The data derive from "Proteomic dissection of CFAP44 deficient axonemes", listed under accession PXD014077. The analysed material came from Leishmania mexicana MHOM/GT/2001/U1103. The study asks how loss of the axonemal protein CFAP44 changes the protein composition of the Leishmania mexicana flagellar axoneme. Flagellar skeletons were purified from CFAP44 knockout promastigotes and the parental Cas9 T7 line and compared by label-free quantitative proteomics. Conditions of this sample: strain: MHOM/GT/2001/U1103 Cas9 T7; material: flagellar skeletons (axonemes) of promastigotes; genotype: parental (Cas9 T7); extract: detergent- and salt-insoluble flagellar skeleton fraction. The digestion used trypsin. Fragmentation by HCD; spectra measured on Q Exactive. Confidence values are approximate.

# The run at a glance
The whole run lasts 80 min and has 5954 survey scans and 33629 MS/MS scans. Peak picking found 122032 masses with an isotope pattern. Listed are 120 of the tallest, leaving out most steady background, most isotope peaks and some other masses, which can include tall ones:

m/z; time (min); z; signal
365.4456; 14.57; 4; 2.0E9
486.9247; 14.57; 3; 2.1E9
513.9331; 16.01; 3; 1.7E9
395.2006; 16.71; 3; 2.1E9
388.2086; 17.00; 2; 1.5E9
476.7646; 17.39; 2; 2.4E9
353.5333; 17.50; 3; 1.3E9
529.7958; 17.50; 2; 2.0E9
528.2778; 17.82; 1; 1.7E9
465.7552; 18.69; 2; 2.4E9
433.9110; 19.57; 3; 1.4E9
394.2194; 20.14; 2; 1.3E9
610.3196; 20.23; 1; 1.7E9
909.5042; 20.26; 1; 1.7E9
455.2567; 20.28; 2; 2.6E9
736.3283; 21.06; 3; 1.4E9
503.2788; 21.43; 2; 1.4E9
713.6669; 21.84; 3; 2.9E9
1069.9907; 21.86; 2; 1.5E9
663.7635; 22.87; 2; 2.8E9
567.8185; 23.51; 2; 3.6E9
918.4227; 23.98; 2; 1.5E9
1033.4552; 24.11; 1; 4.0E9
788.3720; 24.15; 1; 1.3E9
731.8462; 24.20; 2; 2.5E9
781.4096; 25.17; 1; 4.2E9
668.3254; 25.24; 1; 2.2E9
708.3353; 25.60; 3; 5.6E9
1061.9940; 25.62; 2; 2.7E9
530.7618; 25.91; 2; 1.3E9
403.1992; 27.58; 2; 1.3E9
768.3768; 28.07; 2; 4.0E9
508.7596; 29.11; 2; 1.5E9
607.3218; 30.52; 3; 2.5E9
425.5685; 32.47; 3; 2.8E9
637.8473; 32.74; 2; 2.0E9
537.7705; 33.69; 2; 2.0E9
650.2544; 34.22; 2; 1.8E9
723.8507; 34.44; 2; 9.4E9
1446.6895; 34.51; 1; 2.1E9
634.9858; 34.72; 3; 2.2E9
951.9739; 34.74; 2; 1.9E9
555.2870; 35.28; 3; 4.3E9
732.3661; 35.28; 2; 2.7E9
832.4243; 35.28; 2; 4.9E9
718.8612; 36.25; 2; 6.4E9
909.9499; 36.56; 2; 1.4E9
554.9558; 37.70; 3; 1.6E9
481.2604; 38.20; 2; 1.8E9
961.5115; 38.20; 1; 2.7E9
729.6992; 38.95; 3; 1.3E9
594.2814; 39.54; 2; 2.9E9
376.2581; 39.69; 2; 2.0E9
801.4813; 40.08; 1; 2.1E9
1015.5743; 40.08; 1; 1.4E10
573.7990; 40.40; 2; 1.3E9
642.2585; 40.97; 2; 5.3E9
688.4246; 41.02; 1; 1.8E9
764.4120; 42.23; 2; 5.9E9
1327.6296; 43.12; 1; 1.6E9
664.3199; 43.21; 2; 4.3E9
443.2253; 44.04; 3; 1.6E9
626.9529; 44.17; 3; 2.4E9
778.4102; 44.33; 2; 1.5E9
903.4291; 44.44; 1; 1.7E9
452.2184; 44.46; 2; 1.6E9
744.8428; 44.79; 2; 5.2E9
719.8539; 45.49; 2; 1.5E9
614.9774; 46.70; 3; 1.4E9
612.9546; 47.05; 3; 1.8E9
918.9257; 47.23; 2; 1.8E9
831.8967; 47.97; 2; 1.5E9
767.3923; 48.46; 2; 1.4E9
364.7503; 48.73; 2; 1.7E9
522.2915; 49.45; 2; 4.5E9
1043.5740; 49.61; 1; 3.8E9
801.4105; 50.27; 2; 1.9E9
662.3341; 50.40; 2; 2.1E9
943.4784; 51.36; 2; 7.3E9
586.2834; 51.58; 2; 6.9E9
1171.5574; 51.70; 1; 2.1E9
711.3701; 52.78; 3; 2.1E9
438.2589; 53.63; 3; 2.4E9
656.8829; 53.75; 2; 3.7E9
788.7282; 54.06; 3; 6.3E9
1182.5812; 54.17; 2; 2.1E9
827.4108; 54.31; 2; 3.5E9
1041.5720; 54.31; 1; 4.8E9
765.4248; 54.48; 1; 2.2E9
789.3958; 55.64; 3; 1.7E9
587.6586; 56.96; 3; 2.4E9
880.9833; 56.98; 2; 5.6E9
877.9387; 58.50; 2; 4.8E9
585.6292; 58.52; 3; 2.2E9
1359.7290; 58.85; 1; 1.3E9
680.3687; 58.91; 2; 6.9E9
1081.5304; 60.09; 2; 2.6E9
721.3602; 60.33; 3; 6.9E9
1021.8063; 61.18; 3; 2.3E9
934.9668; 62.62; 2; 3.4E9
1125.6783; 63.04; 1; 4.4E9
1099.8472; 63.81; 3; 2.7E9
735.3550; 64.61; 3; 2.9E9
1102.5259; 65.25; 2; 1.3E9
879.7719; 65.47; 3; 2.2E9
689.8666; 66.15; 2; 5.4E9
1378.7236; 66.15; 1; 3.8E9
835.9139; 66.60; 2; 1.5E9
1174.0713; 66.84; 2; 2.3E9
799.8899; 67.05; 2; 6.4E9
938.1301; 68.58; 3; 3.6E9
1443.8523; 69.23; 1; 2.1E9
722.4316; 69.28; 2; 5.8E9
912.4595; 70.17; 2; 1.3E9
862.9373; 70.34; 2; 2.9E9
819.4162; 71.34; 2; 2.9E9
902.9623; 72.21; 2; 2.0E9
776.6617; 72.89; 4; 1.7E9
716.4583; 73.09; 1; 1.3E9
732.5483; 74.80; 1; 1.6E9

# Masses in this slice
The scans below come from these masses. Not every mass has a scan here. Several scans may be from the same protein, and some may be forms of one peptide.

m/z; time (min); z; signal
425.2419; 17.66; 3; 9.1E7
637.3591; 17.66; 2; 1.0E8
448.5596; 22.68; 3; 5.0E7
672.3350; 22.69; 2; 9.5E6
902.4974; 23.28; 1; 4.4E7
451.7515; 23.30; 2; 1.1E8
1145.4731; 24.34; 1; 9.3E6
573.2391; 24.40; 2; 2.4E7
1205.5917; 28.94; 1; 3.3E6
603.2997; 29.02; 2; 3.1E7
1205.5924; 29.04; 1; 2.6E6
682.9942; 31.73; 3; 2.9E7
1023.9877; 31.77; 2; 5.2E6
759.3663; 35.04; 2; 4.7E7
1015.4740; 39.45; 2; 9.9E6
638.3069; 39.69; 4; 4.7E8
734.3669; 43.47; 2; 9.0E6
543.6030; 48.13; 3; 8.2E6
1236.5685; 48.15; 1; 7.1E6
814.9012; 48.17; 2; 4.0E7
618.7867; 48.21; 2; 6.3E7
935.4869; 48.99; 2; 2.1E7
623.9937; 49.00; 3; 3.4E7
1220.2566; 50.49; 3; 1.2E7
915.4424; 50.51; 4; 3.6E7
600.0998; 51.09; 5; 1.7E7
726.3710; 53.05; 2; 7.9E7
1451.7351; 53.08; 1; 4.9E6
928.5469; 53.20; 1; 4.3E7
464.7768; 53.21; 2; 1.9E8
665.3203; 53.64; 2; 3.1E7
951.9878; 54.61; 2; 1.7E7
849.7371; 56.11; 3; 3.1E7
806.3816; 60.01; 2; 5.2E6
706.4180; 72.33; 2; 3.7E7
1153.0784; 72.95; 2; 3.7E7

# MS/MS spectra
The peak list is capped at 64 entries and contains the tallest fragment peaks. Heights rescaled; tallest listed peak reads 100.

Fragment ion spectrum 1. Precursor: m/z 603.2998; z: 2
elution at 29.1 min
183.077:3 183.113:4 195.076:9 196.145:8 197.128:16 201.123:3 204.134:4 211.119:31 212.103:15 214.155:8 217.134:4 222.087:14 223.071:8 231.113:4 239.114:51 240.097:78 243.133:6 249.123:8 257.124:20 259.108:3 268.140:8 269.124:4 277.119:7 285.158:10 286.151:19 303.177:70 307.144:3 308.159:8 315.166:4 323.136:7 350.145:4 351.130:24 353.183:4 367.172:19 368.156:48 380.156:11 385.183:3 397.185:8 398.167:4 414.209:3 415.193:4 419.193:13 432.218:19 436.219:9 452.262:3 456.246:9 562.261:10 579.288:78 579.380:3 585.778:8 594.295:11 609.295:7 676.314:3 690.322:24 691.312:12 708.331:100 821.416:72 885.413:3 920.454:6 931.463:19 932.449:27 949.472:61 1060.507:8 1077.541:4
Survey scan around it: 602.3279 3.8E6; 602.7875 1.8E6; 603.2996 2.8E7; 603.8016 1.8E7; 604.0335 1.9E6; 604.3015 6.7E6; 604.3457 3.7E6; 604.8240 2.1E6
Identified fragments: b2-H2O at 239.11; b2-NH3 at 240.10; IE internal at 243.13; EF-CO internal at 249.12; b2 at 257.12; EF-H2O internal at 259.11; EF internal at 277.12; y2-NH3 at 286.15; y2 at 303.18; b3-H2O at 367.17; b3-NH3 at 368.16; b3 at 385.18; y3-H2O at 414.21; y3-NH3 at 415.19; y3 at 432.22; y4-NH3 at 562.26; y4 at 579.29; precursor-H2O²⁺ at 594.30; b5-H2O at 609.30; y5-H2O at 690.32; y5 at 708.33; y6 at 821.42; b7-H2O at 885.41; y7-H2O at 931.46; y7-NH3 at 932.45; y7 at 949.47; y8-NH3 at 1060.51; y8 at 1077.54
Top hit: QQQIEFEQR
How sure: near certain
Alternatives: -

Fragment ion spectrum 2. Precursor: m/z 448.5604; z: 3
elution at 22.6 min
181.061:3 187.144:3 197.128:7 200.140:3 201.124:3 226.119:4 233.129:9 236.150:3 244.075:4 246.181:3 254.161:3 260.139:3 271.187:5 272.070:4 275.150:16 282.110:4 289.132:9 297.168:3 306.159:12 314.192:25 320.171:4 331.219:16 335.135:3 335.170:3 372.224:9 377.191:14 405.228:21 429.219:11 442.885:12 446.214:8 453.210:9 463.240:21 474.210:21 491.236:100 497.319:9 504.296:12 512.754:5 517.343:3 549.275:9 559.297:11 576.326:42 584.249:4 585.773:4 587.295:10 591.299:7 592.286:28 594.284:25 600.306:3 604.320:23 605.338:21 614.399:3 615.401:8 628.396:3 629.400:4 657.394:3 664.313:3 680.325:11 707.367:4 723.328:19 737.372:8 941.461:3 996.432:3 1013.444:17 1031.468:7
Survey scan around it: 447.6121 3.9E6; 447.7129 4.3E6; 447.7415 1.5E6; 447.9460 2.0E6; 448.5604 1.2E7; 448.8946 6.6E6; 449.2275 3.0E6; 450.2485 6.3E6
Identified fragments: y2-NH3 at 314.19; b2 at 320.17; y2 at 331.22; YGN internal at 335.14; b3 at 377.19; y3-NH3 at 429.22; precursor-NH3³⁺ at 442.89; a4 at 463.24; b4-NH3 at 474.21; b4 at 491.24; y8²⁺ at 512.75; a5 at 576.33; y9-NH3²⁺ at 585.77; b5-NH3 at 587.30; y4-H2O at 591.30; y4-NH3 at 592.29; y9²⁺ at 594.28; b5 at 604.32; y5-NH3 at 723.33; b8 at 1013.44
Top hit: RYGNIMYDRR
How sure: near certain
Alternatives: -

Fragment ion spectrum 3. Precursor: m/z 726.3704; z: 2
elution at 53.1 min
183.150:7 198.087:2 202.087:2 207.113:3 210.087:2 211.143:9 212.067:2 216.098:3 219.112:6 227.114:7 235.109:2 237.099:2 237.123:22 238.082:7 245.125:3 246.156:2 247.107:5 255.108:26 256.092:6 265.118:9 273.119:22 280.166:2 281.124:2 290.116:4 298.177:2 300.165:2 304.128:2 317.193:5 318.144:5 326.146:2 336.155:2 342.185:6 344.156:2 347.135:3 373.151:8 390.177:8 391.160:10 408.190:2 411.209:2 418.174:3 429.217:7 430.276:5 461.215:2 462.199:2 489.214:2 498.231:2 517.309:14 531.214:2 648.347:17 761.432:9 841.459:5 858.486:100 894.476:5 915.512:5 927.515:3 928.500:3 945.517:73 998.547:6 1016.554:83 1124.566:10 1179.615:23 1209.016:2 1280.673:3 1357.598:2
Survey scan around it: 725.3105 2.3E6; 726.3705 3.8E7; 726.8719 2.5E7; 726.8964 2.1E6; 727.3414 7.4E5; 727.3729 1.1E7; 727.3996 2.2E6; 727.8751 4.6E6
Identified fragments: PI-CO internal at 183.15; NT-H2O internal at 198.09; YA-CO internal at 207.11; PI internal at 211.14; NT internal at 216.10; YA internal at 235.11; TY-CO internal at 237.12; a3 at 245.13; y2 at 246.16; TY-H2O internal at 247.11; b3-H2O at 255.11; b3-NH3 at 256.09; TY internal at 265.12; b3 at 273.12; SPI-H2O internal at 280.17; SPI internal at 298.18; y3-NH3 at 300.17; y3 at 317.19; TYA-H2O internal at 318.14; TYA internal at 336.16; PIM internal at 342.19; b4-H2O at 418.17; SPIM internal at 429.22; y4 at 430.28; b5-H2O at 489.21; y5 at 517.31; y6 at 648.35; y7 at 761.43; y8-NH3 at 841.46; y8 at 858.49; y9-H2O at 927.52; y9 at 945.52; y10-H2O at 998.55; y10 at 1016.55; y11 at 1179.62; y12 at 1280.67
Top hit: GNTYASPIMSIAAR
How sure: near certain
Alternatives: -

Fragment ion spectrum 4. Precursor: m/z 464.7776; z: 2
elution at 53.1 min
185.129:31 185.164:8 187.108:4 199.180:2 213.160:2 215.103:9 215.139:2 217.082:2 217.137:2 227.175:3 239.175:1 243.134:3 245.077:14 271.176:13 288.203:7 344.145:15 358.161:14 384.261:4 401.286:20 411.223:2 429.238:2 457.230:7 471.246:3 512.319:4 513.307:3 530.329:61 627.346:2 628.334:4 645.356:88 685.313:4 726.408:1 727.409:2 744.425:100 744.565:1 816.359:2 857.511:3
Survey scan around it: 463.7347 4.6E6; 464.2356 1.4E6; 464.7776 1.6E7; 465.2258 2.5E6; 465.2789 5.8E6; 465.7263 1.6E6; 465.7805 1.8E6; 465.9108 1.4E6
Identified fragments: b2 at 185.13; LV-CO internal at 185.16; VD-CO internal at 187.11; LI-CO internal at 199.18; LV internal at 213.16; VD internal at 215.10; EL-CO internal at 215.14; DE-CO internal at 217.08; LI internal at 227.18; EL internal at 243.13; DE internal at 245.08; y2-NH3 at 271.18; y2 at 288.20; VDE internal at 344.15; DEL internal at 358.16; y3-NH3 at 384.26; y3 at 401.29; LVDE internal at 457.23; DELI internal at 471.25; y4-H2O at 512.32; y4-NH3 at 513.31; y4 at 530.33; y5-H2O at 627.35; y5-NH3 at 628.33; y5 at 645.36; y6-H2O at 726.41; y6 at 744.43; y7 at 857.51
Top hit: ALVDELIR
How sure: near certain
Alternatives: -

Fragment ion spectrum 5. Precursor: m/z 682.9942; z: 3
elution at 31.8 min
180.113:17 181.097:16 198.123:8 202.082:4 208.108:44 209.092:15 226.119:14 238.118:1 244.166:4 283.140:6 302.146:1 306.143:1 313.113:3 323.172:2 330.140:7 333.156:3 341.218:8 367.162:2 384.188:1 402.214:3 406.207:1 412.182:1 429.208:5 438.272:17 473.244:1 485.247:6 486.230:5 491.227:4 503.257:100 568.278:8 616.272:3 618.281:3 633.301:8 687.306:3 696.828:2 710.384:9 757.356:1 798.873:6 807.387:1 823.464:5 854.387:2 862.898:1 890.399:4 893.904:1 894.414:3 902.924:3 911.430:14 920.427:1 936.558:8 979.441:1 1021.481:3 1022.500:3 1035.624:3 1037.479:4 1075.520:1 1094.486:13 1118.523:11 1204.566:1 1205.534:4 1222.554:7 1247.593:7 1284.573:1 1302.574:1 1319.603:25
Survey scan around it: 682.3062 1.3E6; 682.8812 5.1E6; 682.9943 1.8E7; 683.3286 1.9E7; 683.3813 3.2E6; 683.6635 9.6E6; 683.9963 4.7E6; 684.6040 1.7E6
Identified fragments: a2 at 198.12; b2-H2O at 208.11; b2-NH3 at 209.09; b2 at 226.12; PQG internal at 283.14; y3-NH3 at 302.15; b3-NH3 at 306.14; b3 at 323.17; QGF internal at 333.16; y4 at 406.21; y5-H2O at 485.25; y5-NH3 at 486.23; b5-NH3 at 491.23; y5 at 503.26; y10²⁺ at 568.28; y6 at 618.28; PTYRD internal at 633.30; PQGFQE internal at 687.31; y12²⁺ at 696.83; y7-NH3 at 757.36; y14²⁺ at 798.87; y15-NH3²⁺ at 854.39; y15²⁺ at 862.90; b8-H2O at 894.41; y16-NH3²⁺ at 902.92; y16²⁺ at 911.43; y8-NH3 at 920.43; y10-NH3 at 1118.52
Top hit: QPPQGFQEPTYRDPSSGR
How sure: very likely
Alternatives: -
Apparently also in the isolation window: SNQVLIGQSPPPK (2+), giving b2 at 202.08; y2 at 244.17; b3 at 330.14; y3 at 341.22; b4 at 429.21; y4 at 438.27; y7 at 710.38; y8 at 823.46; y10 at 1035.62

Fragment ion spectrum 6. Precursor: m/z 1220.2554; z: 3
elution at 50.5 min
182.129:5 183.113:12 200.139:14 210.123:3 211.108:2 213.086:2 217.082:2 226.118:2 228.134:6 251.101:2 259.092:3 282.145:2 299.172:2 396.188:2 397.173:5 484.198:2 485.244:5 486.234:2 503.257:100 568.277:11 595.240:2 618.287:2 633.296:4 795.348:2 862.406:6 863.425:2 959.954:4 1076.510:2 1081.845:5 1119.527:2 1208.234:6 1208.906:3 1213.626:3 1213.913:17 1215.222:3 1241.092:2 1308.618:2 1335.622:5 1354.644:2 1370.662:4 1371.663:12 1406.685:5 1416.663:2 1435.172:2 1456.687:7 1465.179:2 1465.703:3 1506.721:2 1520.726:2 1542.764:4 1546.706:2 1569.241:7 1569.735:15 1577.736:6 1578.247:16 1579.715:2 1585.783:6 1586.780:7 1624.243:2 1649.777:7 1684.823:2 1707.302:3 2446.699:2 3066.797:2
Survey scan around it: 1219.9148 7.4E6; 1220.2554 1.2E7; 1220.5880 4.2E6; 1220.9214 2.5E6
Identified fragments: a2 at 200.14; b2-H2O at 210.12; b2-NH3 at 211.11; DP internal at 213.09; SE internal at 217.08; QP internal at 226.12; b2 at 228.13; b3-NH3 at 282.15; b3 at 299.17; b4-H2O at 396.19; b4-NH3 at 397.17; b5-NH3 at 484.20; y5-H2O at 485.24; y5-NH3 at 486.23; y5 at 503.26; y10²⁺ at 568.28; y6 at 618.29; PTYRD internal at 633.30; y17²⁺ at 959.95; precursor-NH3³⁺ at 1213.91; b28-NH3²⁺ at 1569.24; b28-NH3²⁺ M+1 at 1569.74; b28²⁺ at 1577.74; b28²⁺ M+1 at 1578.25; y14-NH3 at 1579.72
Top hit: QVADSEVTAAAYTFRQPPQGFQEPTYRDPSSGR via the M+2 peak
How sure: toss-up
Alternatives: QVADSEVTAAAYTFRQ[Deamidated]PPQGFQEPTYRDPSSGR via the M+1 peak (long shot)

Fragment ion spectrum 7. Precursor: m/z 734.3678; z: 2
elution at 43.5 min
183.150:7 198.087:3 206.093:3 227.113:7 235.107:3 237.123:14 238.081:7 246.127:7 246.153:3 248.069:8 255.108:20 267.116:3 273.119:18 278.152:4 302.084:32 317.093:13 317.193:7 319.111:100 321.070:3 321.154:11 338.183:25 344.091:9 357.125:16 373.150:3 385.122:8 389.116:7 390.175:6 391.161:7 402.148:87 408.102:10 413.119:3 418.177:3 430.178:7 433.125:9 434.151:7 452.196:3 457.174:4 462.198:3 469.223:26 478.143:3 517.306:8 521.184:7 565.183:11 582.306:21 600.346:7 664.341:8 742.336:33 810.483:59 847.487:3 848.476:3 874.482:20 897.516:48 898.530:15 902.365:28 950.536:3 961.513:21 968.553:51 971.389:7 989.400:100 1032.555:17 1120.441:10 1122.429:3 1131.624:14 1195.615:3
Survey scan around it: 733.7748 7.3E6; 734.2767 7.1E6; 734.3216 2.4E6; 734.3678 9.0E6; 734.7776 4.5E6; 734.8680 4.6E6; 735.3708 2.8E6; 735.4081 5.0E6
Against scan 3, the neutral mass is about 15.99 Da heavier. Shared peaks include that scan's b3, y2, y3 and y5. Moved by the same mass: scan 3's y6 to 664.34, y8 to 874.48, y9 to 961.51, y10 to 1032.56, y11 to 1195.62.
Identified fragments: y2 at 246.15; b3-H2O at 255.11; b3 at 273.12; y3 at 317.19; b4-H2O at 418.18; y5 at 517.31; y6-CH4SO at 600.35; y6 at 664.34; y8-CH4SO at 810.48; y8 at 874.48; y9-CH4SO at 897.52; y9 at 961.51; y10-CH4SO at 968.55; y10 at 1032.56; y11 at 1195.62
Top hit: GNTYASPIM[Oxidation]SIAAR
How sure: very likely
Alternatives: -

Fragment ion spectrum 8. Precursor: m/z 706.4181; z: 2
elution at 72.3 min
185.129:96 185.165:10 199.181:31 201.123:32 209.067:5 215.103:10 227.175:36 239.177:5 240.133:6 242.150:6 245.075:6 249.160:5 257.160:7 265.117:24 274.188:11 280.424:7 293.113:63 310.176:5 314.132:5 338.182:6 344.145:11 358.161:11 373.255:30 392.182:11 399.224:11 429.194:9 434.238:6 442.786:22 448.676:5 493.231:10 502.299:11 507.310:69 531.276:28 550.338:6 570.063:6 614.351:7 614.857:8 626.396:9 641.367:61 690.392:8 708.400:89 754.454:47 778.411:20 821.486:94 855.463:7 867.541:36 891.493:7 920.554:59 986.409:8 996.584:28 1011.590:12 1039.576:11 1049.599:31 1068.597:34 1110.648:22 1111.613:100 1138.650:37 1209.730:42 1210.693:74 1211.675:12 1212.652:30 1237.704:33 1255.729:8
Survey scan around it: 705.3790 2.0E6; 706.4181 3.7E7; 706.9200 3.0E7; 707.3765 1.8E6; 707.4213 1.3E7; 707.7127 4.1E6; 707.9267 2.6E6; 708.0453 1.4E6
Identified fragments: b2 at 185.13; LI-CO internal at 199.18; VD internal at 215.10; LI internal at 227.18; DE internal at 245.08; y2-NH3 at 257.16; y2 at 274.19; VDE internal at 344.15; DEL internal at 358.16; y3 at 373.26; b4 at 399.22; y7²⁺ at 442.79; y4 at 502.30; y8²⁺ at 507.31; y10²⁺ at 614.35; y10²⁺ M+1 at 614.86; y5-NH3 at 641.37; y6-NH3 at 754.45; y7-NH3 at 867.54; y8-NH3 at 996.58; a9 at 1011.59; b9 at 1039.58; a10 at 1110.65; y9-NH3 at 1111.61; b10 at 1138.65; y10-NH3 at 1210.69; b11 at 1237.70
Top hit: ALVDELIREVVR
How sure: near certain
Alternatives: -

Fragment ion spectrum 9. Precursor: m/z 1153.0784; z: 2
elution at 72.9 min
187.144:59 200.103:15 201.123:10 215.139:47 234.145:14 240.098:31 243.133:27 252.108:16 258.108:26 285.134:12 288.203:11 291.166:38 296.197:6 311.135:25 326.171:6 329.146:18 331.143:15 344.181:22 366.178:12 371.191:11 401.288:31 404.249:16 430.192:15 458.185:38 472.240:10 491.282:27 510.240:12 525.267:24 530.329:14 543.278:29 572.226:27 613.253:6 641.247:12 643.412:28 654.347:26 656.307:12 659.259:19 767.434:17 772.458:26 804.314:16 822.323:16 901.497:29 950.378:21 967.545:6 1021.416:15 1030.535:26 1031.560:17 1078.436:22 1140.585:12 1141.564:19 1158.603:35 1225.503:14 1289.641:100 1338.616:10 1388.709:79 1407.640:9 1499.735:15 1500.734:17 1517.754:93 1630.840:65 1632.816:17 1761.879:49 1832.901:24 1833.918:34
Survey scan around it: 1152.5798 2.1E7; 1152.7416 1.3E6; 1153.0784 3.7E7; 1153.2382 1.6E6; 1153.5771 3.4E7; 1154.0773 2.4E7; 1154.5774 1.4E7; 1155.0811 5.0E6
Identified fragments: a2 at 187.14; QA internal at 200.10; b2 at 215.14; EQ-H2O internal at 240.10; LE internal at 243.13; EQ internal at 258.11; y2 at 288.20; EQA-H2O internal at 311.14; b3-H2O at 326.17; EQA internal at 329.15; QAM internal at 331.14; b3 at 344.18; LEQ internal at 371.19; y3 at 401.29; b4 at 472.24; b5-H2O at 525.27; y4 at 530.33; b5 at 543.28; y5 at 643.41; b6-H2O at 656.31; y6 at 772.46; y7 at 901.50; y8 at 1030.54; y9-H2O at 1140.59; y9-NH3 at 1141.56; y9 at 1158.60; y10 at 1289.64; y11 at 1388.71; y12-H2O at 1499.74; y12-NH3 at 1500.73; y12 at 1517.75; y13 at 1630.84; y14 at 1761.88; y15 at 1832.90; y15 M+1 at 1833.92
Top hit: TLEQAMLEVMQEEELELLR via the M+1 peak
How sure: near certain
Alternatives: -

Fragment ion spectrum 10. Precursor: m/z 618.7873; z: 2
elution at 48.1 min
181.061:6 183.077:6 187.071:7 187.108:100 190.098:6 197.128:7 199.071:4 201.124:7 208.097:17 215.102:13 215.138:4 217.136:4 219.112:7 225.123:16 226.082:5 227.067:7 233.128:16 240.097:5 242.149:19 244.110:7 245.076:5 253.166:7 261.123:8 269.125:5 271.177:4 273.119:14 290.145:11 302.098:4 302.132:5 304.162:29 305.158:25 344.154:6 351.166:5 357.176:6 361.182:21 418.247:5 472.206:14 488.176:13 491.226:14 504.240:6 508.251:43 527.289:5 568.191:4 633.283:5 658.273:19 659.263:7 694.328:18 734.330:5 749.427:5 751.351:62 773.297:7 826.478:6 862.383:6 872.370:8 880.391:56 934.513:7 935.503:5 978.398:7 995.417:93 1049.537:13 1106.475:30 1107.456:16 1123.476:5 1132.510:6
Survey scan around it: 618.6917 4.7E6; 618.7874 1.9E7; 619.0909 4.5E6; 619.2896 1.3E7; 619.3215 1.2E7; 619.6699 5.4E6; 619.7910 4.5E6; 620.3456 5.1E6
Identified fragments: EG internal at 187.07; FA internal at 219.11; b2-NH3 at 225.12; DE-H2O internal at 227.07; b2 at 242.15; DE internal at 245.08; y2-NH3 at 273.12; y2 at 290.15; DEG internal at 302.10; y3-NH3 at 344.15; b3 at 357.18; y3 at 361.18; DEGW internal at 488.18; y4-NH3 at 491.23; y4 at 508.25; y5 at 694.33; y6-NH3 at 734.33; y6 at 751.35; y7-H2O at 862.38; y7 at 880.39; y8-NH3 at 978.40; y8 at 995.42; y9 at 1123.48
Top hit: LQDEGWFADR
How sure: near certain
Alternatives: -

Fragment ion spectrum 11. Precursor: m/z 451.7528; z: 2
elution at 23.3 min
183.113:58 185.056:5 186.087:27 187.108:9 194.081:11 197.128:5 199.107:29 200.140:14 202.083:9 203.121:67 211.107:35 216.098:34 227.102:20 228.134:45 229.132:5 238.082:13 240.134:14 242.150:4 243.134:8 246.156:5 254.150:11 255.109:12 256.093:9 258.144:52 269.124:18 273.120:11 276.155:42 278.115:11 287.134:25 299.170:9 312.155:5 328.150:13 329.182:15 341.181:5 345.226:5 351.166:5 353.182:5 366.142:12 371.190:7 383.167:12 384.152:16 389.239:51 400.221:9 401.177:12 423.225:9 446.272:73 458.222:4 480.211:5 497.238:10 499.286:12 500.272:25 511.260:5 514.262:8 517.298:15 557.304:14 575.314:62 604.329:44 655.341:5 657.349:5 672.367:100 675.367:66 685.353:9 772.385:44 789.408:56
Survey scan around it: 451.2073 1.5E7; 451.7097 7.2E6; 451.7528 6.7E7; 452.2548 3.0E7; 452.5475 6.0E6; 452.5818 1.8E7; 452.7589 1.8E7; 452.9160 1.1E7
Identified fragments: NA internal at 186.09; a2 at 200.14; b2-NH3 at 211.11; SQ internal at 216.10; b2 at 228.13; QL internal at 242.15; LE internal at 243.13; NAS-H2O internal at 255.11; y2-H2O at 258.14; ASQ-H2O internal at 269.12; NAS internal at 273.12; y2 at 276.16; ASQ internal at 287.13; b3 at 299.17; y6-H2O²⁺ at 329.18; QLE-H2O internal at 353.18; QLE internal at 371.19; y3 at 389.24; ASQL internal at 400.22; NASQ internal at 401.18; SQLE internal at 458.22; b5-NH3 at 497.24; y4-H2O at 499.29; y4-NH3 at 500.27; b5 at 514.26; y4 at 517.30; y5 at 604.33; y6 at 675.37; y7-NH3 at 772.39; y7 at 789.41
Top hit: LNASQLEK
How sure: near certain
Alternatives: -
Apparently also in the isolation window: MVPETVAR (2+), giving y2 at 246.16; y3 at 345.23; y4 at 446.27; y5 at 575.31; y6 at 672.37

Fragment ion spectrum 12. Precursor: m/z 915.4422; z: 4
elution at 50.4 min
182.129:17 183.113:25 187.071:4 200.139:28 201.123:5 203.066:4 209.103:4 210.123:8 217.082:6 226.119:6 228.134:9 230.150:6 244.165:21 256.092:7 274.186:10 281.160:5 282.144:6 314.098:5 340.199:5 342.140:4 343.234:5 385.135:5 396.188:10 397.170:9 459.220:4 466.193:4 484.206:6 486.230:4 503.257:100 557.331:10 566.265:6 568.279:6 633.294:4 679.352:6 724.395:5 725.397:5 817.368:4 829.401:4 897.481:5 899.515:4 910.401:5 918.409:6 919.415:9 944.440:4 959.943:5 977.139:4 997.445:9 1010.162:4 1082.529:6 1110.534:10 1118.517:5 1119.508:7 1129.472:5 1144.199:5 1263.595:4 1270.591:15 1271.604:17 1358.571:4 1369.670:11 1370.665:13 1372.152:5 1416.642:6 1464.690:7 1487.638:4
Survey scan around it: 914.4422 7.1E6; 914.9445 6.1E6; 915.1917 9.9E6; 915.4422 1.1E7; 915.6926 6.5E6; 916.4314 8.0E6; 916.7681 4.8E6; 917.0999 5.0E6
Identified fragments: a2 at 200.14; b2-H2O at 210.12; b2 at 228.13; b3-H2O at 281.16; b3-NH3 at 282.14; b4-H2O at 396.19; b4-NH3 at 397.17; b5-NH3 at 484.21; y5-NH3 at 486.23; y5 at 503.26; y10²⁺ at 568.28; PTYRD internal at 633.29; y17²⁺ at 959.94; y10-NH3 at 1118.52; y24-H2O²⁺ at 1369.67; y26²⁺ at 1464.69
Top hit: QVADSEVTAAAYTFRQPPQGFQEPTYRDPSSGR via the M+2 peak
How sure: toss-up
Alternatives: -

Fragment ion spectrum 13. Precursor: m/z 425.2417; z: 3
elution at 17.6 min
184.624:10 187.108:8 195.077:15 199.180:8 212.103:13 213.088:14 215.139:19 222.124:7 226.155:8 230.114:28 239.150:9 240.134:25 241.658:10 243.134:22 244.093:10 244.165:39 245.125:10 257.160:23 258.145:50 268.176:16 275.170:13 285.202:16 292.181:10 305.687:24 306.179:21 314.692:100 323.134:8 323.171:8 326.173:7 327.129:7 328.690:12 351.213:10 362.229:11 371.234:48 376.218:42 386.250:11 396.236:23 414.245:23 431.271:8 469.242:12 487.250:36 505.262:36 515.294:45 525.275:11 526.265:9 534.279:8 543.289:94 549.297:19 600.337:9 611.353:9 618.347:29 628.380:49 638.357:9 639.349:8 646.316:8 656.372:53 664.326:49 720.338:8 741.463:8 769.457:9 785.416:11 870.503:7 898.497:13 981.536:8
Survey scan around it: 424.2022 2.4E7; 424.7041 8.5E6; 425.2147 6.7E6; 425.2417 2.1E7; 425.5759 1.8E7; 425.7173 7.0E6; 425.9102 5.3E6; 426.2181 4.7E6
Identified fragments: TQ-H2O internal at 212.10; EL-CO internal at 215.14; TQ internal at 230.11; EL internal at 243.13; y2-H2O at 257.16; y2-NH3 at 258.15; b2-NH3 at 268.18; y2 at 275.17; b2 at 285.20; b5²⁺ at 328.69; y3 at 376.22; a3 at 386.25; b3-H2O at 396.24; b3 at 414.25; y4-H2O at 487.25; y4 at 505.26; a4 at 515.29; b4-H2O at 525.28; b4-NH3 at 526.27; b4 at 543.29; y5-H2O at 600.34; y5 at 618.35; a5 at 628.38; b5-H2O at 638.36; b5-NH3 at 639.35; b5 at 656.37; a6 at 741.46; b6 at 769.46; a7 at 870.50; b7 at 898.50; b8-H2O at 981.54
Top hit: RKEELLETQK
How sure: near certain
Alternatives: -

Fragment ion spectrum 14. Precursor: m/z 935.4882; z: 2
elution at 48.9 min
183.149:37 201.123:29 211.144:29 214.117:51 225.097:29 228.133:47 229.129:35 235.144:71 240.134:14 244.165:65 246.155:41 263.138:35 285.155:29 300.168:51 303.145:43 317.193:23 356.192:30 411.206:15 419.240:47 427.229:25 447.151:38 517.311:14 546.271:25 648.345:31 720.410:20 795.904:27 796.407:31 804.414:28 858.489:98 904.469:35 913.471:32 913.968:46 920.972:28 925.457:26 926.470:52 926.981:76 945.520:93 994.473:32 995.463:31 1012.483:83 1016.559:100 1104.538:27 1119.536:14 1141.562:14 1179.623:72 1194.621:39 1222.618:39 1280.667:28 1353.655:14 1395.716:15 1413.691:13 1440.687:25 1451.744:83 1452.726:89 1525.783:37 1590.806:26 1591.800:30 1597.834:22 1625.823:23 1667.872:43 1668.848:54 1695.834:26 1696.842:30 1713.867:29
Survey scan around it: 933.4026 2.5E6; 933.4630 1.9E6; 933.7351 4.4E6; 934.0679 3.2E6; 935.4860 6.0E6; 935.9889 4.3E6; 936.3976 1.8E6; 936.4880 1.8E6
Relative to scan 3, the neutral mass is about 418.24 Da heavier. Shared peaks include scan 3's y3, y5, y6, y8, y9, y10, y11 and y12.
Identified fragments: PI-CO internal at 183.15; SI internal at 201.12; PI internal at 211.14; y2-NH3 at 229.13; a2 at 235.14; y2 at 246.16; b2 at 263.14; y3-NH3 at 300.17; y3 at 317.19; b3 at 419.24; y5 at 517.31; b10-H2O²⁺ at 546.27; y6 at 648.35; y15-NH3²⁺ at 795.90; y15-NH3²⁺ M+1 at 796.41; y15²⁺ at 804.41; y8 at 858.49; b8 at 925.46; precursor-H2O²⁺ at 926.47; precursor-NH3²⁺ at 926.98; y9 at 945.52; b9-H2O at 994.47; b9-NH3 at 995.46; b9 at 1012.48; y10 at 1016.56; y11 at 1179.62; a11 at 1194.62; b11 at 1222.62; y12 at 1280.67; b12 at 1353.66; b13 at 1440.69; y14 at 1451.74; y15-NH3 at 1590.81; y15-NH3 M+1 at 1591.80; b16 at 1695.83; b16 M+1 at 1696.84
Top hit: VYRGNTYASPIMSIAAR
How sure: near certain
Alternatives: -

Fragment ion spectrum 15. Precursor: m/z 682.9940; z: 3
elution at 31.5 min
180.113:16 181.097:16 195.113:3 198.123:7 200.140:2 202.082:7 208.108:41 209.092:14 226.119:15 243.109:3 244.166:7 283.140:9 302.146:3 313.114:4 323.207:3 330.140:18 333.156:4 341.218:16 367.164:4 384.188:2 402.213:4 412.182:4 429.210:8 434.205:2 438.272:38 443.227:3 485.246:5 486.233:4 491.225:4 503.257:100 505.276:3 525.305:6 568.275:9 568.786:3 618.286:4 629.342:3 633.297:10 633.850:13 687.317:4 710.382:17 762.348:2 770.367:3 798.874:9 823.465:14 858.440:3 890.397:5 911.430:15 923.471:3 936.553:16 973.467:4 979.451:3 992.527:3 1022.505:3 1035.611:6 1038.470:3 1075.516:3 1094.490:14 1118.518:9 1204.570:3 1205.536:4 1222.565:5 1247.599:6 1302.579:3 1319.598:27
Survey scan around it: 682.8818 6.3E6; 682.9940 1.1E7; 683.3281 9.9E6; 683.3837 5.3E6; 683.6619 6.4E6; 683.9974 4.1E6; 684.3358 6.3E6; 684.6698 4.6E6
Same precursor as scan 5 and at about the same time. The peaks in common include that scan's b2, y5, y6, y10²⁺, y14²⁺ and y16²⁺.
Identified fragments: PP internal at 195.11; a2 at 198.12; b2-H2O at 208.11; b2-NH3 at 209.09; b2 at 226.12; PQG internal at 283.14; y3-NH3 at 302.15; QGF internal at 333.16; b4-NH3 at 434.21; y5-H2O at 485.25; y5-NH3 at 486.23; b5-NH3 at 491.23; y5 at 503.26; y10²⁺ at 568.28; y6 at 618.29; PTYRD internal at 633.30; y13²⁺ at 770.37; y14²⁺ at 798.87; y16²⁺ at 911.43; y10-NH3 at 1118.52
Top hit: QPPQGFQEPTYRDPSSGR
How sure: very likely
Alternatives: -
Apparently also in the isolation window: SNQVLIGQSPPPK (2+), giving b2 at 202.08; y2 at 244.17; b3 at 330.14; y3 at 341.22; b4 at 429.21; y4 at 438.27; y5 at 525.31; y7 at 710.38; y8 at 823.47; y9 at 936.55

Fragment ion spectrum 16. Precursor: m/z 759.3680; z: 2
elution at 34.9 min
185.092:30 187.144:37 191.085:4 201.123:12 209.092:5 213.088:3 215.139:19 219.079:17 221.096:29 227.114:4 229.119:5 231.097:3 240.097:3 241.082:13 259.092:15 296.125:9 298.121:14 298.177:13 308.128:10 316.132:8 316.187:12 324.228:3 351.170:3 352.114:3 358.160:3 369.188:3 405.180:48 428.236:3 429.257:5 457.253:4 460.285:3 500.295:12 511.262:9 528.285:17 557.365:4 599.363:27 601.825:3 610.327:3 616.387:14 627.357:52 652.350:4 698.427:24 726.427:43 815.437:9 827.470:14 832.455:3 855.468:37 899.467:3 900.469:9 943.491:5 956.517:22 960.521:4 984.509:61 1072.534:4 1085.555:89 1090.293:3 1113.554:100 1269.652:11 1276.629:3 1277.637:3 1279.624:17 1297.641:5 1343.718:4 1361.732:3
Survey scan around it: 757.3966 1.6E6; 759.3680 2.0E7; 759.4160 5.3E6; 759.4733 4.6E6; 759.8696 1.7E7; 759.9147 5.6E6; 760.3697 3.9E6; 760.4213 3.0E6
Identified fragments: PS internal at 185.09; SM-CO internal at 191.09; VE-CO internal at 201.12; SM internal at 219.08; y2 at 221.10; b2-NH3 at 227.11; VE internal at 229.12; EE-CO internal at 231.10; EE-H2O internal at 241.08; EE internal at 259.09; PSM-H2O internal at 298.12; y3 at 308.13; PSM internal at 316.13; VEE internal at 358.16; b4-NH3 at 369.19; y4 at 405.18; b9²⁺ at 428.24; a5 at 429.26; b5 at 457.25; a6 at 500.30; b6-NH3 at 511.26; b6 at 528.29; a7 at 599.36; b7-NH3 at 610.33; b7 at 627.36; a8 at 698.43; b8 at 726.43; a9 at 827.47; b9 at 855.47; a10 at 956.52; b10 at 984.51; a11 at 1085.56; b11 at 1113.55; a13 at 1269.65; b13-H2O at 1279.62; b13 at 1297.64
Top hit: SRAAAAVVEEEPSMA
How sure: near certain
Alternatives: -

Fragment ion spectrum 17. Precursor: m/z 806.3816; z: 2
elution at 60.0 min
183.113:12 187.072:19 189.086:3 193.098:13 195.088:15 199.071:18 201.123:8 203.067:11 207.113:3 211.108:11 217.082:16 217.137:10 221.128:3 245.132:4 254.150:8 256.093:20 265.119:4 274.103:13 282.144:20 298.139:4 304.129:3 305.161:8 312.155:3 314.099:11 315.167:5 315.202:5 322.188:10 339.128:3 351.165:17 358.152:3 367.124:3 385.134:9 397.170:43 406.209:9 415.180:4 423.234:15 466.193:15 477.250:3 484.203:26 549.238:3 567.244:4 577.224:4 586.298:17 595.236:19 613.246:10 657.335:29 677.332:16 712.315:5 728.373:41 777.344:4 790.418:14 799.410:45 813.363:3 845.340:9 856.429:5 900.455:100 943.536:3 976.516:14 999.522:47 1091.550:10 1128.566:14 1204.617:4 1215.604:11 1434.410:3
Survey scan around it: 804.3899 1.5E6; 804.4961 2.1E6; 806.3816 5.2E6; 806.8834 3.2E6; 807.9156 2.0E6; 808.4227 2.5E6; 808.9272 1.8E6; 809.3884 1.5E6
Identified fragments: a2 at 183.11; AD internal at 187.07; SE-CO internal at 189.09; b2-H2O at 193.10; SE-H2O internal at 199.07; VT internal at 201.12; DS internal at 203.07; b2 at 211.11; SE internal at 217.08; a3 at 254.15; ADS-H2O internal at 256.09; b3-NH3 at 265.12; ADS internal at 274.10; b3 at 282.14; y2-NH3 at 305.16; TAAA internal at 315.17; y2 at 322.19; b4 at 397.17; y3-NH3 at 406.21; y3 at 423.23; b5-H2O at 466.19; b5 at 484.20; y4 at 586.30; b6-H2O at 595.24; b6 at 613.25; y5 at 657.34; b7 at 712.32; y6 at 728.37; y7 at 799.41; b8 at 813.36; y8 at 900.46; y9 at 999.52; y10 at 1128.57; y11 at 1215.60
Top hit: [Gln->pyro-Glu]-QVADSEVTAAAYTFR
How sure: very likely
Alternatives: -

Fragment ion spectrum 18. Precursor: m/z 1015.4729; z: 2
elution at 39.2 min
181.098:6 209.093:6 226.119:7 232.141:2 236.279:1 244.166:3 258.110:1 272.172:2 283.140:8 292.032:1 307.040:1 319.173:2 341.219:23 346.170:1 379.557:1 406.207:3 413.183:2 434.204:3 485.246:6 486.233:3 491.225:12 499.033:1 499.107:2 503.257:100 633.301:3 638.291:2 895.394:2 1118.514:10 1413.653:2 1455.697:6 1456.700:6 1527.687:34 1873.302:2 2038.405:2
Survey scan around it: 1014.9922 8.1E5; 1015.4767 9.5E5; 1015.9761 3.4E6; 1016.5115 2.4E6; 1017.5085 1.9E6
Relative to scan 5, the neutral mass is about 17.03 Da lighter. The peaks in common include scan 5's y4 and y5. Shifted by that mass: scan 5's b2 to 209.09.
Identified fragments: a2 at 181.10; b2 at 209.09; PQ internal at 226.12; y2 at 232.14; QE internal at 258.11; PQG internal at 283.14; y3 at 319.17; y4 at 406.21; b4 at 434.20; y5-H2O at 485.25; y5-NH3 at 486.23; b5 at 491.23; y5 at 503.26; PTYRD internal at 633.30; b6 at 638.29; b8 at 895.39; y10-NH3 at 1118.51; b13 at 1527.69
Top hit: [Gln->pyro-Glu]-QPPQGFQEPTYRDPSSGR
How sure: near certain
Alternatives: -

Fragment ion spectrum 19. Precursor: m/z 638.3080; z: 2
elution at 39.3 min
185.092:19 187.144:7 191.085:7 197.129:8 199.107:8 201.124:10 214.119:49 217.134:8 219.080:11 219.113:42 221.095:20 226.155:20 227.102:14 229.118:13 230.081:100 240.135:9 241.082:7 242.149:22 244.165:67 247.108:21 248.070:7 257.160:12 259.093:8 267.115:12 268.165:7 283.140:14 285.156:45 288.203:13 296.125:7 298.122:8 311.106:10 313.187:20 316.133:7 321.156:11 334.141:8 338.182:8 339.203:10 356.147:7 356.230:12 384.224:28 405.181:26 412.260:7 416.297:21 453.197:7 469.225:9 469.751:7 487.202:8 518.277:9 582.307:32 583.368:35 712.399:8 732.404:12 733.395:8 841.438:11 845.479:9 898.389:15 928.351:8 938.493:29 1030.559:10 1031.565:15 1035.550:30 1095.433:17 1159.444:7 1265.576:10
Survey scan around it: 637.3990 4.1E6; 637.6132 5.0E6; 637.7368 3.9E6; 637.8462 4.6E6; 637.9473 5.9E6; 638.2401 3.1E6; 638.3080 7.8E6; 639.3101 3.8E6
Identified fragments: b3 at 214.12; y2 at 221.10; a4 at 257.16; b4 at 285.16; a5 at 356.23; b5 at 384.22; y4 at 405.18
Top hit: AAAAVVEEEPSMA via the M+1 peak
How sure: toss-up
Alternatives: -

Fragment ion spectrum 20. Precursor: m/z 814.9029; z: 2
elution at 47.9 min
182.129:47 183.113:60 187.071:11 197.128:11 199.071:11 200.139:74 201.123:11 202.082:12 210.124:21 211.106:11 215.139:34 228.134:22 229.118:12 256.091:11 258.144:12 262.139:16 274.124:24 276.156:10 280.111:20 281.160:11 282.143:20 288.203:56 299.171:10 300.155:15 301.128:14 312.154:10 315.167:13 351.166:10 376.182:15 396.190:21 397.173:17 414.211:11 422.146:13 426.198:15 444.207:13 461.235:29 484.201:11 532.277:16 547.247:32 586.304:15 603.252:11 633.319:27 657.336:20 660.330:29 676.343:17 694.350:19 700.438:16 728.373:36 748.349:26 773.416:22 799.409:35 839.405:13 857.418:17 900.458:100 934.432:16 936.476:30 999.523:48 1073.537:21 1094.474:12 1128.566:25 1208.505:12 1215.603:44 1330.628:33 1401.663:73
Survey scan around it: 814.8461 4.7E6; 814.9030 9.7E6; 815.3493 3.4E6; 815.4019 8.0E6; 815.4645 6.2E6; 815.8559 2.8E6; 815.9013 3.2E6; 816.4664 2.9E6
Relative to scan 17, the neutral mass is about 17.04 Da heavier. The peaks in common include that scan's y4, y5, y6, y7, y8, y9, y10 and y11.
Identified fragments: VT-H2O internal at 183.11; AD internal at 187.07; a2 at 200.14; VT internal at 201.12; b2-H2O at 210.12; b2-NH3 at 211.11; b2 at 228.13; EV internal at 229.12; b3-H2O at 281.16; b3-NH3 at 282.14; b3 at 299.17; TAAA internal at 315.17; b4-H2O at 396.19; b4-NH3 at 397.17; b5-NH3 at 484.20; y4 at 586.30; y5 at 657.34; y6 at 728.37; y7 at 799.41; y8 at 900.46; y9 at 999.52; y10 at 1128.57; y11 at 1215.60; y12 at 1330.63; y13 at 1401.66
Top hit: QVADSEVTAAAYTFR
How sure: near certain
Alternatives: -
Apparently also in the isolation window: IC[Carbamidomethyl]FNC[Carbamidomethyl]WDTAGQEK (2+), giving b2 at 274.12; y2 at 276.16; y4 at 461.24; y5 at 532.28; y6 at 633.32; y7 at 748.35; y8 at 934.43; y10 at 1208.51

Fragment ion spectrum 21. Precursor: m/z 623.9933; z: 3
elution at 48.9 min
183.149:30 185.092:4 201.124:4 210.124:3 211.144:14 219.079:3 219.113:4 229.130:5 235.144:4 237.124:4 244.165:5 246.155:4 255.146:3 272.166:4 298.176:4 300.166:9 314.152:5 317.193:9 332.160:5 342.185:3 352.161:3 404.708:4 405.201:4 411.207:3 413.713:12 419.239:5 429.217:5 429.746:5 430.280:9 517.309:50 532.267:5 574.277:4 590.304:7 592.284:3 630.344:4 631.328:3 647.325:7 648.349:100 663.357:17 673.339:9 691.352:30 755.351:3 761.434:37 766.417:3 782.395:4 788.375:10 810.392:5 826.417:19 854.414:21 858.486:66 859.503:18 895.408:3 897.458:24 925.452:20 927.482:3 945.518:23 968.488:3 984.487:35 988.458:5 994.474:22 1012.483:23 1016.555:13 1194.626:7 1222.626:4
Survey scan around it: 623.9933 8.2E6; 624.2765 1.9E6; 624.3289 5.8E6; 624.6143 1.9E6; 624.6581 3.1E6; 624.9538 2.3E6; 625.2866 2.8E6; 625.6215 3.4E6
The same neutral mass as scan 14, at another charge and at about the same time. The peaks in common include that scan's b11, y2, y3, y5, y6, y8, y9 and y10.
Identified fragments: PI-CO internal at 183.15; SP internal at 185.09; SI internal at 201.12; b3²⁺ at 210.12; PI internal at 211.14; MS internal at 219.08; y2-NH3 at 229.13; a2 at 235.14; y2 at 246.16; SPI internal at 298.18; y3-NH3 at 300.17; y3 at 317.19; PIM internal at 342.19; b3 at 419.24; RGNT internal at 429.22; y8²⁺ at 429.75; y4 at 430.28; y5 at 517.31; b5 at 590.30; y6-H2O at 630.34; y6-NH3 at 631.33; y6 at 648.35; a6 at 663.36; b6-H2O at 673.34; b6 at 691.35; y7 at 761.43; a7 at 826.42; b7 at 854.41; y8 at 858.49; a8 at 897.46; b8 at 925.45; y9 at 945.52; a9 at 984.49; b9-H2O at 994.47; b9 at 1012.48; y10 at 1016.56; a11 at 1194.63; b11 at 1222.63
Top hit: VYRGNTYASPIMSIAAR
How sure: near certain
Alternatives: -

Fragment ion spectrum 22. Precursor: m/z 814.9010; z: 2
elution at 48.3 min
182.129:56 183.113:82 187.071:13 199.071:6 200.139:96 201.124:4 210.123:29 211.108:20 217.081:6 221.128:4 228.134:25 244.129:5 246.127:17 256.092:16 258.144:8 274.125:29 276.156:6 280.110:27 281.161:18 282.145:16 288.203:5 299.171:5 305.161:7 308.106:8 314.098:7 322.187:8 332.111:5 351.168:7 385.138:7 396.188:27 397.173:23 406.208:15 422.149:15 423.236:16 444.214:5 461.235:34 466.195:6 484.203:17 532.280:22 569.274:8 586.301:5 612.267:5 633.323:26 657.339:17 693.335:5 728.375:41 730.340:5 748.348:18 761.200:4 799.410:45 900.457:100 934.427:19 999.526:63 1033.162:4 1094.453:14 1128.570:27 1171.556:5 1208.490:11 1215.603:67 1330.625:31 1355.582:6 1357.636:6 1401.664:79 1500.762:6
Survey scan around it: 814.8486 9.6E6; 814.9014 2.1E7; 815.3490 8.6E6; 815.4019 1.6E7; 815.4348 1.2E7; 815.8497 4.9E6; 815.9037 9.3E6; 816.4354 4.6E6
The same precursor as scan 20 and at about the same time. Shared peaks include scan 20's y6, y7, y8, y9, y10, y11, y12 and y13.
Identified fragments: VT-H2O internal at 183.11; AD internal at 187.07; SE-H2O internal at 199.07; a2 at 200.14; VT internal at 201.12; b2-H2O at 210.12; b2-NH3 at 211.11; SE internal at 217.08; b2 at 228.13; TAA internal at 244.13; b3-H2O at 281.16; b3-NH3 at 282.15; b3 at 299.17; y2-NH3 at 305.16; DSE-H2O internal at 314.10; y2 at 322.19; DSE internal at 332.11; b4-H2O at 396.19; b4-NH3 at 397.17; y3-NH3 at 406.21; y3 at 423.24; b5-NH3 at 484.20; y4-NH3 at 569.27; y4 at 586.30; b6-H2O at 612.27; y5 at 657.34; y6 at 728.38; y7 at 799.41; y8 at 900.46; y9 at 999.53; y10 at 1128.57; y11 at 1215.60; y12 at 1330.63; y13 at 1401.66
Top hit: QVADSEVTAAAYTFR
How sure: near certain
Alternatives: -
Apparently also in the isolation window: IC[Carbamidomethyl]FNC[Carbamidomethyl]WDTAGQEK (2+), giving b2 at 274.13; y2 at 276.16; y4 at 461.24; y6 at 633.32; y7 at 748.35; y8 at 934.43; y9 at 1094.45

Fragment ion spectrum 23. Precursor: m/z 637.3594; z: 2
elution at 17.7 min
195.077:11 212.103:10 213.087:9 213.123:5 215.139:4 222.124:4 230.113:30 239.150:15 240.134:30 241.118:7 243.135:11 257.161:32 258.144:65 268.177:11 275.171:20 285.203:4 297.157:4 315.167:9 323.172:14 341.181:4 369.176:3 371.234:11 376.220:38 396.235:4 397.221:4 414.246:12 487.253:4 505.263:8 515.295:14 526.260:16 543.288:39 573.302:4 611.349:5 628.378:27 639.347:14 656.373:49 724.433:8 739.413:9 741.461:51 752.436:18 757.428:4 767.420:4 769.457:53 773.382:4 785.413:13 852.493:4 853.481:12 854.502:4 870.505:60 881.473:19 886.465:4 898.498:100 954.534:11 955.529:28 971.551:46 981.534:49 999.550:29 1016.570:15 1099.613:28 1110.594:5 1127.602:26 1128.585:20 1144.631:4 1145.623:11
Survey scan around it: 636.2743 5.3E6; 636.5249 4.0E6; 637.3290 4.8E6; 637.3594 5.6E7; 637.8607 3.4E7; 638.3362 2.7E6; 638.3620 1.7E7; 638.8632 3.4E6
Same neutral mass as scan 13, in a different charge state and at about the same time. Shared peaks include scan 13's b3, b4, b5, b6, b7, y2, y3 and y4.
Identified fragments: TQ-H2O internal at 212.10; EL-CO internal at 215.14; TQ internal at 230.11; EL internal at 243.14; y2-H2O at 257.16; y2-NH3 at 258.14; b2-NH3 at 268.18; y2 at 275.17; b2 at 285.20; y3 at 376.22; b3-H2O at 396.24; b3-NH3 at 397.22; b3 at 414.25; y4-H2O at 487.25; y4 at 505.26; a4 at 515.30; b4-NH3 at 526.26; b4 at 543.29; a5 at 628.38; b5-NH3 at 639.35; b5 at 656.37; a6 at 741.46; b6-NH3 at 752.44; b6 at 769.46; a7 at 870.51; b7-NH3 at 881.47; b7 at 898.50; a8 at 971.55; b8-H2O at 981.53; b8 at 999.55; a9 at 1099.61; b9 at 1127.60
Top hit: RKEELLETQK
How sure: near certain
Alternatives: -

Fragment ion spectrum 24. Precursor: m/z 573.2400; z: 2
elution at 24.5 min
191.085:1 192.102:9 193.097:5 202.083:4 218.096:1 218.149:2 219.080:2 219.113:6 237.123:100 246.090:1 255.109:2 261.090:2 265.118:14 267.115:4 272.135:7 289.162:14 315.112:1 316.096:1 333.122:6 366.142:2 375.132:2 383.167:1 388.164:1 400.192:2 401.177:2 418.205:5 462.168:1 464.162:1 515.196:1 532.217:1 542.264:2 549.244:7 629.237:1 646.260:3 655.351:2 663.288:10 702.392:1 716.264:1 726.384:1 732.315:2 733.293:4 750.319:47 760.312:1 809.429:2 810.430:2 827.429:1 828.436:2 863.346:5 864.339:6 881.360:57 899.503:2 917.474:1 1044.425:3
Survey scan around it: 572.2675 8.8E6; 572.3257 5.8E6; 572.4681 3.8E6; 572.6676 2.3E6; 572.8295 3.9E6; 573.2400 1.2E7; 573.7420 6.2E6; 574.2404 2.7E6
Identified fragments: MS-CO internal at 191.09; SN internal at 202.08; NM-CO internal at 218.10; MS internal at 219.08; a2 at 237.12; NM internal at 246.09; ME internal at 261.09; b2 at 265.12; y2-NH3 at 272.14; y2 at 289.16; MSN-H2O internal at 315.11; MSN internal at 333.12; NME internal at 375.13; y3-H2O at 400.19; y3-NH3 at 401.18; y3 at 418.21; SNME internal at 462.17; MSNM internal at 464.16; y4-NH3 at 532.22; y4 at 549.24; y5-NH3 at 646.26; y5 at 663.29; y6-H2O at 732.32; y6-NH3 at 733.29; y6 at 750.32; y7-H2O at 863.35; y7-NH3 at 864.34; y7 at 881.36; y8 at 1044.43
Top hit: TYMSNMENR
How sure: near certain
Alternatives: -

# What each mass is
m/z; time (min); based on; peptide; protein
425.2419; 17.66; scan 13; RKEELLETQK; Radial spoke protein 3 (E9AYV3)
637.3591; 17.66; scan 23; RKEELLETQK; Radial spoke protein 3 (E9AYV3)
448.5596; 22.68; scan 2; RYGNIMYDRR; Radial spoke protein 3 (E9AYV3)
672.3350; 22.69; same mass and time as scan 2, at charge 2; RYGNIMYDRR; Radial spoke protein 3 (E9AYV3)
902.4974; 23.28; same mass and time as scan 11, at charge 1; LNASQLEK; Radial spoke protein 3 (E9AYV3)
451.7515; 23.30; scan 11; LNASQLEK; Radial spoke protein 3 (E9AYV3)
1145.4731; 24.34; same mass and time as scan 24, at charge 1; TYMSNMENR; Radial spoke protein 3 (E9AYV3)
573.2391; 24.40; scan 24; TYMSNMENR; Radial spoke protein 3 (E9AYV3)
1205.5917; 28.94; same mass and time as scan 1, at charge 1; QQQIEFEQR; Radial spoke protein 3 (E9AYV3)
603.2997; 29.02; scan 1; QQQIEFEQR; Radial spoke protein 3 (E9AYV3)
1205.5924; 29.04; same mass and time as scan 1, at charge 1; QQQIEFEQR; Radial spoke protein 3 (E9AYV3)
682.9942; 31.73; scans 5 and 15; QPPQGFQEPTYRDPSSGR; Radial spoke protein 3 (E9AYV3)
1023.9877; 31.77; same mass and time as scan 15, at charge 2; QPPQGFQEPTYRDPSSGR; Radial spoke protein 3 (E9AYV3)
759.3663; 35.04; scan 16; SRAAAAVVEEEPSMA; Radial spoke protein 3 (E9AYV3)
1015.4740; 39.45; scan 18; [Gln->pyro-Glu]-QPPQGFQEPTYRDPSSGR; Radial spoke protein 3 (E9AYV3)
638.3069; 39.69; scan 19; AAAAVVEEEPSMA via the M+1 peak (uncertain); Radial spoke protein 3 (E9AYV3), if the peptide is right
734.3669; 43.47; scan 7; GNTYASPIM[Oxidation]SIAAR; Radial spoke protein 3 (E9AYV3)
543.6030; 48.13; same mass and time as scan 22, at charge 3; QVADSEVTAAAYTFR; Radial spoke protein 3 (E9AYV3)
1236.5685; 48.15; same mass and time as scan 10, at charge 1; LQDEGWFADR; Radial spoke protein 3 (E9AYV3)
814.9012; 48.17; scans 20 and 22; QVADSEVTAAAYTFR; Radial spoke protein 3 (E9AYV3)
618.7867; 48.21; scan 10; LQDEGWFADR; Radial spoke protein 3 (E9AYV3)
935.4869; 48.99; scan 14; VYRGNTYASPIMSIAAR; Radial spoke protein 3 (E9AYV3)
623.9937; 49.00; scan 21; VYRGNTYASPIMSIAAR; Radial spoke protein 3 (E9AYV3)
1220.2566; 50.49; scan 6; QVADSEVTAAAYTFRQPPQGFQEPTYRDPSSGR via the M+2 peak (uncertain); Radial spoke protein 3 (E9AYV3), if the peptide is right
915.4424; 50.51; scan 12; QVADSEVTAAAYTFRQPPQGFQEPTYRDPSSGR via the M+2 peak (uncertain); Radial spoke protein 3 (E9AYV3), if the peptide is right
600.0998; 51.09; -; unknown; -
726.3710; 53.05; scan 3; GNTYASPIMSIAAR; Radial spoke protein 3 (E9AYV3)
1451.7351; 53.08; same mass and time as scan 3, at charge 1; GNTYASPIMSIAAR; Radial spoke protein 3 (E9AYV3)
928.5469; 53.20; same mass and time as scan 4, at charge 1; ALVDELIR; Radial spoke protein 3 (E9AYV3)
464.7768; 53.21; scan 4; ALVDELIR; Radial spoke protein 3 (E9AYV3)
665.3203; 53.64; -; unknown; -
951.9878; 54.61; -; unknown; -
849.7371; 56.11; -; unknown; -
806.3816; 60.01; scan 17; [Gln->pyro-Glu]-QVADSEVTAAAYTFR; Radial spoke protein 3 (E9AYV3)
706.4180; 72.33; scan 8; ALVDELIREVVR; Radial spoke protein 3 (E9AYV3)
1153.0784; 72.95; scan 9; TLEQAMLEVMQEEELELLR via the M+1 peak; Radial spoke protein 3 (E9AYV3)

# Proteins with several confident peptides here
- Scans 1, 2, 3, 4, 5, 7, 8, 9, 10, 11, 13, 14, 15, 16, 17, 18, 20, 21, 22, 23 and 24: 14 peptides of Radial spoke protein 3 (LMXM_27_0520, E9AYV3). These scans cover residues 4-36, 48-74, 195-232, 273-281, 286-295 and 324-358 of its 358 residues. Scans 6, 12 and 19 may belong here too.